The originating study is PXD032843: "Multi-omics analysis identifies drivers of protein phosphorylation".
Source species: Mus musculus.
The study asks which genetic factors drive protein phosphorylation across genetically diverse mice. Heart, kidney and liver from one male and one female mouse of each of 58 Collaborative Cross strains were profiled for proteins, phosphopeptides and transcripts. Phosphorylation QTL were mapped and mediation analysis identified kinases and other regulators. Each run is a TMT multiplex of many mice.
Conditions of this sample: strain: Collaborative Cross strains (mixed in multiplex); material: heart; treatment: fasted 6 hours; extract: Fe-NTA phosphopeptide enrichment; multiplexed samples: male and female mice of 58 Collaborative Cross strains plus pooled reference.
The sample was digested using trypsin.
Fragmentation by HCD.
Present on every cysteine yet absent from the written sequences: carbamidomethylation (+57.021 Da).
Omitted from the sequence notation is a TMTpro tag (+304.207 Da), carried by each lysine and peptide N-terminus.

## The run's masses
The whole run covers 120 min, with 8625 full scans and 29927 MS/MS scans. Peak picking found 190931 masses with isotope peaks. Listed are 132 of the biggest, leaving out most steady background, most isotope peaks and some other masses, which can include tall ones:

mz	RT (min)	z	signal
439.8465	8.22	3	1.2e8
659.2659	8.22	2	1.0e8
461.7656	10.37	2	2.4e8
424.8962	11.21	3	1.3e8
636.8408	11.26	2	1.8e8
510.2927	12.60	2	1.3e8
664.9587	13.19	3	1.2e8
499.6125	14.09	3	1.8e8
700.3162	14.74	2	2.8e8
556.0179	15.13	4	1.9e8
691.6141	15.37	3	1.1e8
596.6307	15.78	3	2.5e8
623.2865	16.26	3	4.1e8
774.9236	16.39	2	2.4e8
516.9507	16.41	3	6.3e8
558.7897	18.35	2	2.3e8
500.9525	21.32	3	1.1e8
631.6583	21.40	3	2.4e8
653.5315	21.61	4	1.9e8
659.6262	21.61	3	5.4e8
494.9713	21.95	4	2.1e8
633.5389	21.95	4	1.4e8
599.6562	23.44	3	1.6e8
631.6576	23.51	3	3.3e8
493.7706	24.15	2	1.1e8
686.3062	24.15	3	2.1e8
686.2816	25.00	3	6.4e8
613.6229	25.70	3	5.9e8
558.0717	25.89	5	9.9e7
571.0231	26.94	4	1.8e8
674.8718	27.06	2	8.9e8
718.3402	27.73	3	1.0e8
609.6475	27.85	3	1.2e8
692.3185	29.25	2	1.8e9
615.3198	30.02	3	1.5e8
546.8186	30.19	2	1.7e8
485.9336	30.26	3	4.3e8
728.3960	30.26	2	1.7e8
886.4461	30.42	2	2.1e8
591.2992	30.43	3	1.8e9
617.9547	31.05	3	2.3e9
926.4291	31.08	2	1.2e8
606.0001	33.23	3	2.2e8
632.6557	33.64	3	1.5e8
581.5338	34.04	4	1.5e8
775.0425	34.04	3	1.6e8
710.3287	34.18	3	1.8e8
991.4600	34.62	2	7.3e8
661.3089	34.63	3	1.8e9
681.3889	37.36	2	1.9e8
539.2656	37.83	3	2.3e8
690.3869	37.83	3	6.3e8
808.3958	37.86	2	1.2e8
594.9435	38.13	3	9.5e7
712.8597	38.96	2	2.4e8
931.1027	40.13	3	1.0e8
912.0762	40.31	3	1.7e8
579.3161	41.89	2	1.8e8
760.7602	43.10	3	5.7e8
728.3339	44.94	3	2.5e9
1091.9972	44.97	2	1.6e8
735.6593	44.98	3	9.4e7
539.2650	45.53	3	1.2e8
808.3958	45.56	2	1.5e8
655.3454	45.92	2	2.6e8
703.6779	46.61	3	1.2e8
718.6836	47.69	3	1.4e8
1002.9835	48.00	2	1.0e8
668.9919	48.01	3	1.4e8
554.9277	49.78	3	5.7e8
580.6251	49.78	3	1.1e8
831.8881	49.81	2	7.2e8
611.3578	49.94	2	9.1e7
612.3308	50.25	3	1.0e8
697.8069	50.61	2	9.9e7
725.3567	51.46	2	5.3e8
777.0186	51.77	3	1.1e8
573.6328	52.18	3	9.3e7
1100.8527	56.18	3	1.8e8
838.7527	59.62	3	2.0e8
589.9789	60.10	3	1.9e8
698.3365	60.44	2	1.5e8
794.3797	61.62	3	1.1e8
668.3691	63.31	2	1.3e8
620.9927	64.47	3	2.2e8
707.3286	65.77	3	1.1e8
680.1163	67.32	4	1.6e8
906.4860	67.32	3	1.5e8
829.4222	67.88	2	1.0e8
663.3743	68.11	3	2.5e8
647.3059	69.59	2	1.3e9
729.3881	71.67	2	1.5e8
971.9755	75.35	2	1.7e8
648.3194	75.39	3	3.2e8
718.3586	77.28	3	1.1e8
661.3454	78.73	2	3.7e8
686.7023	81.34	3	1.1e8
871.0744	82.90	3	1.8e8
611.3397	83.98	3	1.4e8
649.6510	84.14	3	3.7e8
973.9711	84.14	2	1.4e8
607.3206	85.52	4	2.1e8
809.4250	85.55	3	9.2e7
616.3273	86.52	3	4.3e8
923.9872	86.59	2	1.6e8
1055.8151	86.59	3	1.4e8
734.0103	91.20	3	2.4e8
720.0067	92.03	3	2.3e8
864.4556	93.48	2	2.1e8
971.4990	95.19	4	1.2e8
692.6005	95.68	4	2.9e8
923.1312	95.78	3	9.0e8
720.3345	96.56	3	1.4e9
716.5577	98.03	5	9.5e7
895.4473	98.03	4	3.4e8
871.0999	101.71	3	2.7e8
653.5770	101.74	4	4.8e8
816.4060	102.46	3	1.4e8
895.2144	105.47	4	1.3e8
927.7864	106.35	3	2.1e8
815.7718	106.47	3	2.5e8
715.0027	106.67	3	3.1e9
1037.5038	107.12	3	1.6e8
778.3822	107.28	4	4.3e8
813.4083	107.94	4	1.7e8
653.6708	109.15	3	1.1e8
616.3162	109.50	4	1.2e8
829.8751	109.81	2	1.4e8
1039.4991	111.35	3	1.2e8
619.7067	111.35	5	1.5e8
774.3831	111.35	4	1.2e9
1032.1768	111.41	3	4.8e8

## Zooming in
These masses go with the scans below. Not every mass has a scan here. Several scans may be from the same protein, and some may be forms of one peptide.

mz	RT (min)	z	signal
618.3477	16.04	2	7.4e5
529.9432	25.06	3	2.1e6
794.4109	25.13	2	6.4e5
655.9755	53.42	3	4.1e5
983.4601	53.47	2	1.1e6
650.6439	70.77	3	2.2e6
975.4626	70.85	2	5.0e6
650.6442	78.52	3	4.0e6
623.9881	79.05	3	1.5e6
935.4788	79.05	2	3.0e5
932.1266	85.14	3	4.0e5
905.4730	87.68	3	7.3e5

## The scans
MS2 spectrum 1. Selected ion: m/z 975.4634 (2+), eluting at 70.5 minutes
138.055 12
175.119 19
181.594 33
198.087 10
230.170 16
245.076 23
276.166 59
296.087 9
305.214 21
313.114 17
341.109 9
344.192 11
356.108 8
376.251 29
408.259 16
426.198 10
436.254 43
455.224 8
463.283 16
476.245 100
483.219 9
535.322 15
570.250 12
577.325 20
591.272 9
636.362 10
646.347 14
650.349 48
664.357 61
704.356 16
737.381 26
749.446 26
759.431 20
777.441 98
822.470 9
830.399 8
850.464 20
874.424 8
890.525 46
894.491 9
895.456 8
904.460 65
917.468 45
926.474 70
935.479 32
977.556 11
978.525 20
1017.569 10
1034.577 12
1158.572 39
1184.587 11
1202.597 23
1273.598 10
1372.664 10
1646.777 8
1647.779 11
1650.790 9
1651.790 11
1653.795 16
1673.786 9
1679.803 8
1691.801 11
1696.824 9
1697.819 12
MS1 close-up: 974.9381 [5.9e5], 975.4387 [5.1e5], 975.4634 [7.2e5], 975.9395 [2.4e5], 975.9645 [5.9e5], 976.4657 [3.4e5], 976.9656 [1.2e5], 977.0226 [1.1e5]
Match: MVDSLQTS[Phospho]LDAETR
Confidence: moderate, 80%
Runners-up: MVDSLQT[Phospho]SLDAETR, very low, 15%
Localization is not certain.
Source protein: Myosin-6 (Myh6, Q02566) (or a close relative)
Interpreted peaks (top candidate):
* 476.245 = y4
* 926.474 = precursor-98^2+
* 276.166 = y2
* 650.349 = b3
* 436.254 = b1
* 737.381 = b4
* 1202.597 = y11-98
* 305.214 = intact tag
* 850.464 = b5
* 978.525 = b6
* 175.119 = y1
* 408.259 = a1
* 704.356 = y6
* 535.322 = b2
* 591.272 = y5
* 822.470 = a5
* 874.424 = y8-98

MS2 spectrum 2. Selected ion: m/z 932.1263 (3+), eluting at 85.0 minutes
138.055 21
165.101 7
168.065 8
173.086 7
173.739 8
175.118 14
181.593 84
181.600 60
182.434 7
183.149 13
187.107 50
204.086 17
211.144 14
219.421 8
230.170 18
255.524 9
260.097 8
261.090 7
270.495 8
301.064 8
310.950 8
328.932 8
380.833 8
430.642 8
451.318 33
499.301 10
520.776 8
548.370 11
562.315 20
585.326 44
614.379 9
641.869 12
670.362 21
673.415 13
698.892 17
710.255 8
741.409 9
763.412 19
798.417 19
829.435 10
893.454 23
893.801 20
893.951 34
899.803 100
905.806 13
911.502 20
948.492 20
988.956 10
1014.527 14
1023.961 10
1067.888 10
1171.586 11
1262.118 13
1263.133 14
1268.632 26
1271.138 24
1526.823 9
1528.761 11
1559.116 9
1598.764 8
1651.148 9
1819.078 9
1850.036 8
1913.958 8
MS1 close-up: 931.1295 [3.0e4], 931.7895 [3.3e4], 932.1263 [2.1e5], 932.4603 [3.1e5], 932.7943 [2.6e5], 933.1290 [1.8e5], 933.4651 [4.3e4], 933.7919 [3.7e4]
Match: KMEGDLNEMEIQLS[Phospho]QANR
Confidence: very high, 99%
Runners-up: n/a
Source protein: Myosin-6 (Myh6, Q02566)
Interpreted peaks:
* 585.326 = b5^2+
* 893.951 = b10^2+ 13C
* 893.454 = b10^2+
* 670.362 = y6-98
* 911.502 = y8-98
* 763.412 = b8^2+
* 798.417 = y7-98
* 698.892 = b7^2+
* 175.118 = y1
* 641.869 = b6^2+
* 1171.586 = y10-98
* 499.301 = b3^2+
* 520.776 = y9-98^2+

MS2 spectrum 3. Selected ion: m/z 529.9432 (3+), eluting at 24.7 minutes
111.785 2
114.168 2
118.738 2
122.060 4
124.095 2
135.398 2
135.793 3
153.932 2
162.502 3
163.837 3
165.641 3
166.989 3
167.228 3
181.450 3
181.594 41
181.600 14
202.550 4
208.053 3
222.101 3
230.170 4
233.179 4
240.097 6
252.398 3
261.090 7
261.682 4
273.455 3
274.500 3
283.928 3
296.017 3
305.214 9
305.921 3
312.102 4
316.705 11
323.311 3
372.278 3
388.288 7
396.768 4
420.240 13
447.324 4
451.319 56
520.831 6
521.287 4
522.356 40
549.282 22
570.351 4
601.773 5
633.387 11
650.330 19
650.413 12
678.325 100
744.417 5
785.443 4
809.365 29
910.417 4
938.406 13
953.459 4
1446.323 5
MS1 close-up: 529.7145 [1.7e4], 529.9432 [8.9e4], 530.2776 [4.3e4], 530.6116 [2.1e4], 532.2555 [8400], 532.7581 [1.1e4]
Match: DEEMEQAK
Confidence: very high, 99%
Runners-up: n/a
Source protein: Myosin-6 (Myh6, Q02566) (or a close relative)
Interpreted peaks:
* 678.325 = b3
* 451.319 = y1
* 522.356 = y2
* 809.365 = b4
* 549.282 = b2
* 650.330 = a3
* 420.240 = b1
* 938.406 = b5
* 650.413 = y3
* 633.387 = y3-17
* 305.214 = intact tag
* 261.090 = int(EM)
* 521.287 = a2
* 261.682 = y2^2+
* 910.417 = a5

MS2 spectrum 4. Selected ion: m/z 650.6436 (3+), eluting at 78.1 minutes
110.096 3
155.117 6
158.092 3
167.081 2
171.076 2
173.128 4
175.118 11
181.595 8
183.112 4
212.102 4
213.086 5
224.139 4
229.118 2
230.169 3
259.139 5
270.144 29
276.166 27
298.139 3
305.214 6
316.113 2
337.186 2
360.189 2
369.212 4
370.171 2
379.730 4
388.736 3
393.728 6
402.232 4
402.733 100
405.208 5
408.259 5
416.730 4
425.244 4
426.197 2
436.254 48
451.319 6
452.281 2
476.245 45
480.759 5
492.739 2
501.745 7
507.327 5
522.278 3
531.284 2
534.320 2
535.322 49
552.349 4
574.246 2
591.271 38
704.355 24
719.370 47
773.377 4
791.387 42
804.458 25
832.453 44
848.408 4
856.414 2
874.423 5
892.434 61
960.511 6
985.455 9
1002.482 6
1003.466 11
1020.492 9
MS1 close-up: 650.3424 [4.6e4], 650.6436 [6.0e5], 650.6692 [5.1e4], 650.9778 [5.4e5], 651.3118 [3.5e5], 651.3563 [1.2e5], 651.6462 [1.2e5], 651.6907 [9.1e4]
Match: MVDS[Phospho]LQTSLDAETR
Confidence: very high, 99%
Runners-up: n/a
Source protein: Myosin-6 (Myh6, Q02566) (or a close relative)
Interpreted peaks:
* 892.434 = y8
* 535.322 = b2
* 436.254 = b1
* 719.370 = b4-98
* 476.245 = y4
* 832.453 = b5-98
* 791.387 = y7
* 591.271 = y5
* 276.166 = y2
* 704.355 = y6
* 1003.466 = y9-17
* 175.118 = y1
* 1020.492 = y9
* 501.745 = y9-18^2+
* 960.511 = b6-98
* 1002.482 = y9-18
* 305.214 = intact tag
* 405.208 = y3
* 259.139 = y2-17
* 408.259 = a1
* 507.327 = a2
* 874.423 = y8-18
* 773.377 = y7-18
* 158.092 = y1-17
* 574.246 = y5-17
* 316.113 = int(DAE)
* 229.118 = int(LD)

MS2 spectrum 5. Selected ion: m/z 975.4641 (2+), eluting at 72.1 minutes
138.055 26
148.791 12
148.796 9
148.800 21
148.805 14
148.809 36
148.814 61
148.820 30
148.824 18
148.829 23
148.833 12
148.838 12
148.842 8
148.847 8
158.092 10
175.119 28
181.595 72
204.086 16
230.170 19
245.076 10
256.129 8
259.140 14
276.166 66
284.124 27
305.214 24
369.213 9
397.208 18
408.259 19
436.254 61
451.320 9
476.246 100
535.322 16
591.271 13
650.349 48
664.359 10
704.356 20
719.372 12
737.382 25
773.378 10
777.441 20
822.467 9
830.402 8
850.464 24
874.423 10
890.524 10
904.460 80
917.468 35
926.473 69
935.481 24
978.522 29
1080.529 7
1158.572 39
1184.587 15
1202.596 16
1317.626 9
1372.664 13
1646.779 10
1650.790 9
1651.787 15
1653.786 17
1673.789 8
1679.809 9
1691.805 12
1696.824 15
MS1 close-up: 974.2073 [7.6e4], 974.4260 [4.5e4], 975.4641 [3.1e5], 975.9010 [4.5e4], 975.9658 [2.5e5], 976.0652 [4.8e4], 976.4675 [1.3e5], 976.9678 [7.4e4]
Same neutral mass as scan 4, at another charge, but 6 min earlier. A modification may sit on another residue here, which would move the fragments between the two sites. Shared peaks include scan 4's b1, b2, y1, y2, y4, y5 and y6.
Match: MVDSLQTS[Phospho]LDAETR
Confidence: high, 95%
Runners-up: n/a
Source protein: Myosin-6 (Myh6, Q02566) (or a close relative)
Interpreted peaks:
* 476.246 = y4
* 926.473 = precursor-98^2+
* 276.166 = y2
* 436.254 = b1
* 650.349 = b3
* 978.522 = b6
* 175.119 = y1
* 737.382 = b4
* 850.464 = b5
* 305.214 = intact tag
* 704.356 = y6
* 408.259 = a1
* 1202.596 = y11-98
* 535.322 = b2
* 259.140 = y2-17
* 591.271 = y5
* 719.372 = b4-18
* 874.423 = y8-98
* 773.378 = y7-98
* 158.092 = y1-17
* 1317.626 = y12-98
* 822.467 = a5

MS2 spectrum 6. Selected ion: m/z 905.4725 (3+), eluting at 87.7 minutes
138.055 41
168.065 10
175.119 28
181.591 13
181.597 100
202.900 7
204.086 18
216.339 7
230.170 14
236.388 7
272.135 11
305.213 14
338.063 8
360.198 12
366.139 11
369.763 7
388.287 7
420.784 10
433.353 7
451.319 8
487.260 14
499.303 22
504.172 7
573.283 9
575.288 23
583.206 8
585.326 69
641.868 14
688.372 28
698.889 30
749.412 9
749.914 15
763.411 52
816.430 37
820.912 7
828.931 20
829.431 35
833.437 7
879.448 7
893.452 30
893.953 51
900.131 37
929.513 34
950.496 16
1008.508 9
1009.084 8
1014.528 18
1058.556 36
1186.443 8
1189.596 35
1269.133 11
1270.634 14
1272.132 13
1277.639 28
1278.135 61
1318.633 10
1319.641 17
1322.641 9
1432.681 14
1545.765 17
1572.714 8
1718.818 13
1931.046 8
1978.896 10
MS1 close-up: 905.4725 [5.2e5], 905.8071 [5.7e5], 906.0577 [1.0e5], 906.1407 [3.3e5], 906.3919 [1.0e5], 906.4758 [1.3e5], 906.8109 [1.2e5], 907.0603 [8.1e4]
Compared with scan 2, this peptide measures about 79.96 Da lighter. Shared peaks include that scan's b3^2+, b5^2+, b6^2+, b7^2+, b8^2+, b10^2+ and y1.
Match: KMEGDLNEMEIQLSQANR
Confidence: very high, 99%
Runners-up: n/a
Source protein: Myosin-6 (Myh6, Q02566)
Interpreted peaks:
* 585.326 = b5^2+
* 763.411 = b8^2+
* 893.953 = b10^2+ 13C
* 816.430 = y7
* 1058.556 = y9
* 829.431 = b9^2+ 13C
* 1189.596 = y10
* 929.513 = y8
* 698.889 = b7^2+
* 893.452 = b10^2+
* 175.119 = y1
* 688.372 = y6
* 575.288 = y5
* 499.303 = b3^2+
* 828.931 = b9^2+
* 1545.765 = y13
* 305.213 = intact tag
* 1432.681 = y12
* 641.868 = b6^2+
* 360.198 = y3
* 272.135 = y2-17
* 1318.633 = y11
* 504.172 = int(NEME)

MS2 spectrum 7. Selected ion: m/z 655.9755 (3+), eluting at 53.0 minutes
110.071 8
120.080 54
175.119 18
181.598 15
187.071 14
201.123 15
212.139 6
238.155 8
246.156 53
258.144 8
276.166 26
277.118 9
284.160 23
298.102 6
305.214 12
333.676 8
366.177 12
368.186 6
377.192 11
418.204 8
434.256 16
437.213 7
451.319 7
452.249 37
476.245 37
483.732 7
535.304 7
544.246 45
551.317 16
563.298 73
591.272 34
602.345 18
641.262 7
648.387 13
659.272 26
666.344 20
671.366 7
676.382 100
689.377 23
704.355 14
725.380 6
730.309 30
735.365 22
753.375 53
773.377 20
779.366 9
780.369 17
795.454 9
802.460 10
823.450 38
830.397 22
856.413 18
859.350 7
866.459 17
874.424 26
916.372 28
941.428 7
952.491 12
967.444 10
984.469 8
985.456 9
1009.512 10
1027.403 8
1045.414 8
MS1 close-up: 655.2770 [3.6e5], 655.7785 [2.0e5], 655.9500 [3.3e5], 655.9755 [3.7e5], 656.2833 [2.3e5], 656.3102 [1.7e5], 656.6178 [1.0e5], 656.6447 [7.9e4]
Compared with scan 5, the neutral mass is about 15.99 Da heavier. Shared peaks include scan 5's y1, y2, y4, y5 and y6. Moved by the same mass: that scan's b1 to 452.249, b2 to 551.317, b3 to 666.344, b4 to 753.375, b5 to 866.459.
Match: M[Oxidation]VDSLQTS[Phospho]LDAETR
Confidence: high, 95%
Runners-up: n/a
Source protein: Myosin-6 (Myh6, Q02566) (or a close relative)
Interpreted peaks:
* 753.375 = b4
* 476.245 = y4
* 452.249 = b1
* 591.272 = y5
* 276.166 = y2
* 874.424 = y8-98
* 689.377 = b4-64
* 735.365 = b4-18
* 666.344 = b3
* 773.377 = y7-98
* 175.119 = y1
* 602.345 = b3-64
* 866.459 = b5
* 551.317 = b2
* 704.355 = y6
* 305.214 = intact tag
* 802.460 = b5-64
* 725.380 = a4

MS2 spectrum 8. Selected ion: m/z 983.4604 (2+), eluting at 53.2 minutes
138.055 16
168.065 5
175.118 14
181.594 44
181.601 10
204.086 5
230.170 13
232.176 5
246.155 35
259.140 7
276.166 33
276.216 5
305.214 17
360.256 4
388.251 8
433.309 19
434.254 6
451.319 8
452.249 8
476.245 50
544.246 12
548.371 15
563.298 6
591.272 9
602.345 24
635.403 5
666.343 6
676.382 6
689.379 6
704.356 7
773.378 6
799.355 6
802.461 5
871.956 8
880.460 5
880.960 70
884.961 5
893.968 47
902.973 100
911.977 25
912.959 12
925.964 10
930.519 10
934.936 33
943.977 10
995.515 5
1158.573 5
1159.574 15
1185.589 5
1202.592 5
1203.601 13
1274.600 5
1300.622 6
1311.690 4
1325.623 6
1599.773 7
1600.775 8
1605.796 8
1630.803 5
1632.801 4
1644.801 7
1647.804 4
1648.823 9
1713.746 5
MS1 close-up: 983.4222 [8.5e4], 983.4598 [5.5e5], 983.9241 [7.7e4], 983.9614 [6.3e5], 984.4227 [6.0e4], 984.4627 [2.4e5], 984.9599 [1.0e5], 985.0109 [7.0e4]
The same neutral mass as scan 7, at another charge and at about the same time. Shared peaks include scan 7's b1, b3, y1, y2, y4, y5 and y6.
Match: M[Oxidation]VDSLQTS[Phospho]LDAETR
Confidence: moderate, 65%
Runners-up: M[Oxidation]VDS[Phospho]LQTSLDAETR, very low, 25%
Localization is not certain.
Source protein: Myosin-6 (Myh6, Q02566) (or a close relative)
Interpreted peaks (top candidate):
* 476.245 = y4
* 276.166 = y2
* 602.345 = b3-64
* 305.214 = intact tag
* 175.118 = y1
* 930.519 = b6-64
* 591.272 = y5
* 452.249 = b1
* 704.356 = y6
* 259.140 = y2-17
* 689.379 = b4-64
* 666.343 = b3
* 773.378 = y7-98
* 1202.592 = y11-98
* 802.461 = b5-64

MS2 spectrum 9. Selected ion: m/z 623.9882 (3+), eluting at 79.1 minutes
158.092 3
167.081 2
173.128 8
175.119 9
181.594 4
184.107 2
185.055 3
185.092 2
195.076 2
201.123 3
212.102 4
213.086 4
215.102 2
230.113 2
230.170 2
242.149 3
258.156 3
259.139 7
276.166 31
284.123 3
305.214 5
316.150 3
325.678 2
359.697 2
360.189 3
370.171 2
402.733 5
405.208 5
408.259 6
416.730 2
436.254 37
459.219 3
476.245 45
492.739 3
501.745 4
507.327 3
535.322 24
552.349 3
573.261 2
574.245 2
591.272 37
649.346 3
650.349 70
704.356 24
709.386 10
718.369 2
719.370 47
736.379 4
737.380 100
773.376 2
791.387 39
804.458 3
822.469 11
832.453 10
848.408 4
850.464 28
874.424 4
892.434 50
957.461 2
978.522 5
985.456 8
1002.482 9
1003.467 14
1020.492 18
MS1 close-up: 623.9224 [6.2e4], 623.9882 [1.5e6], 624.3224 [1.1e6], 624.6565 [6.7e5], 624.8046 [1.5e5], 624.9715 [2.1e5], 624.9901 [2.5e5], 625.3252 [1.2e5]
Against scan 4, the neutral mass is about 79.97 Da lighter. Shared peaks include scan 4's y2, y3, y4, y5, y6, y7, y8 and y9.
Match: MVDSLQTSLDAETR
Confidence: very high, 99%
Runners-up: n/a
Source protein: Myosin-6 (Myh6, Q02566) (or a close relative)
Interpreted peaks:
* 737.380 = b4
* 650.349 = b3
* 892.434 = y8
* 719.370 = b4-18
* 476.245 = y4
* 791.387 = y7
* 591.272 = y5
* 436.254 = b1
* 276.166 = y2
* 850.464 = b5
* 535.322 = b2
* 704.356 = y6
* 1020.492 = y9
* 1003.467 = y9-17
* 822.469 = a5
* 709.386 = a4
* 832.453 = b5-18
* 175.119 = y1
* 1002.482 = y9-18
* 173.128 = int(SL-28)
* 259.139 = y2-17
* 408.259 = a1
* 305.214 = intact tag
* 978.522 = b6
* 405.208 = y3
* 501.745 = y9-18^2+
* 874.424 = y8-18
* 258.156 = y2-18
* 316.150 = int(DSL)
* 201.123 = int(SL)
* 158.092 = y1-17
* 507.327 = a2
* 459.219 = y4-17
* 242.149 = int(LQ)
* 215.102 = int(VD)
* 574.245 = y5-17
* 773.376 = y7-18
* 230.113 = y4-17^2+
* 573.261 = y5-18

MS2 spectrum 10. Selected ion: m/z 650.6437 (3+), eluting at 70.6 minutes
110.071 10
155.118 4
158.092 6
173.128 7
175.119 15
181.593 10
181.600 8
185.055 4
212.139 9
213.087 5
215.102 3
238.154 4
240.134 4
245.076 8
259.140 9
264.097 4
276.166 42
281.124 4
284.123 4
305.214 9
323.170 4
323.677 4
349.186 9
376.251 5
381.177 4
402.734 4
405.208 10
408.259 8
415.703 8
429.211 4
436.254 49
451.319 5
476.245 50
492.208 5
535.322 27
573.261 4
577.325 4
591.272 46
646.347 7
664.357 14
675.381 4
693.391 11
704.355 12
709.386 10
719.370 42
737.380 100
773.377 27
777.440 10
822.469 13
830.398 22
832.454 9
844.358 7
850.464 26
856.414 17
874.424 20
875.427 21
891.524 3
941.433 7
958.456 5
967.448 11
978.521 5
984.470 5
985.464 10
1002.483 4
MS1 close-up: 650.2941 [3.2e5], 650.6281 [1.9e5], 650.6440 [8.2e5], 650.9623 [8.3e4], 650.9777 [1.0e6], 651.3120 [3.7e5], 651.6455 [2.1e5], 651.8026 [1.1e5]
The same precursor as scan 4, but 8 min earlier. A modification may sit on another residue here, which would move the fragments between the two sites. Shared peaks include that scan's b1, b2, y1, y2, y3, y4, y5 and y6.
Match: MVDSLQTS[Phospho]LDAETR
Confidence: high, 95%
Runners-up: n/a
Source protein: Myosin-6 (Myh6, Q02566) (or a close relative)
Interpreted peaks:
* 737.380 = b4
* 476.245 = y4
* 436.254 = b1
* 591.272 = y5
* 719.370 = b4-18
* 276.166 = y2
* 773.377 = y7-98
* 535.322 = b2
* 850.464 = b5
* 875.427 = y8-98 13C
* 874.424 = y8-98
* 175.119 = y1
* 822.469 = a5
* 704.355 = y6
* 709.386 = a4
* 405.208 = y3
* 305.214 = intact tag
* 832.454 = b5-18
* 259.140 = y2-17
* 408.259 = a1
* 158.092 = y1-17
* 978.521 = b6
* 1002.483 = y9-98
* 573.261 = y5-18
* 215.102 = int(VD)

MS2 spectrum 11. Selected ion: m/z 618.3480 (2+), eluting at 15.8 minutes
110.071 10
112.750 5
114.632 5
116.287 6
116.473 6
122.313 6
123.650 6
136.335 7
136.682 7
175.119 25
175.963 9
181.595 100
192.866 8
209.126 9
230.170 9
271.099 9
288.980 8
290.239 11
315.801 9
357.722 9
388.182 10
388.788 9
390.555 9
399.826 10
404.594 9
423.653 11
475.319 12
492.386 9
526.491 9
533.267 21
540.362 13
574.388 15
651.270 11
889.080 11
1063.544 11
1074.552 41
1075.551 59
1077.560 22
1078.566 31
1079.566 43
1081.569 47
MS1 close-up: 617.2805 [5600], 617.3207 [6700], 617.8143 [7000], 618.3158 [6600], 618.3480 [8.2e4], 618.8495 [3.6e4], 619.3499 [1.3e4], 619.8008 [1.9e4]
Match: AVVEQTER
Confidence: low, 60%
Runners-up: n/a
Source protein: Myosin-6 (Myh6, Q02566) (or a close relative), if the peptide is right
Interpreted peaks:
* 175.119 = y1
* 533.267 = y4
* 574.388 = b3
* 475.319 = b2
* 388.182 = y3-17

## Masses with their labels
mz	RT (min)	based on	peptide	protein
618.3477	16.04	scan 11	AVVEQTER (uncertain)	Myh6 (or a close relative), if the peptide is right
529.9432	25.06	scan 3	DEEMEQAK	Myh6 (or a close relative)
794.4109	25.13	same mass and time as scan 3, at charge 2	DEEMEQAK	Myh6 (or a close relative)
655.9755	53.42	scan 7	M[Oxidation]VDSLQTS[Phospho]LDAETR	Myh6 (or a close relative)
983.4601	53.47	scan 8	M[Oxidation]VDSLQTS[Phospho]LDAETR (site uncertain)	Myh6 (or a close relative)
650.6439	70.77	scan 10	MVDSLQTS[Phospho]LDAETR	Myh6 (or a close relative)
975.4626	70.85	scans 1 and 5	MVDSLQTS[Phospho]LDAETR	Myh6 (or a close relative)
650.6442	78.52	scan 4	MVDS[Phospho]LQTSLDAETR	Myh6 (or a close relative)
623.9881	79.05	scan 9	MVDSLQTSLDAETR	Myh6 (or a close relative)
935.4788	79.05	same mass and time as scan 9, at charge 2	MVDSLQTSLDAETR	Myh6 (or a close relative)
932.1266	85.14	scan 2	KMEGDLNEMEIQLS[Phospho]QANR	Myh6
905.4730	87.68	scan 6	KMEGDLNEMEIQLSQANR	Myh6

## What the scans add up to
- Scans 1, 2, 3, 4, 5, 6, 7, 8, 9 and 10: 3 peptides of Myosin-6 (Myh6, Q02566). These scans cover residues 1582-1589, 1595-1608 and 1619-1636 of its 1938 residues. 2 of the peptides could also come from a close relative. Scan 11 may belong here too.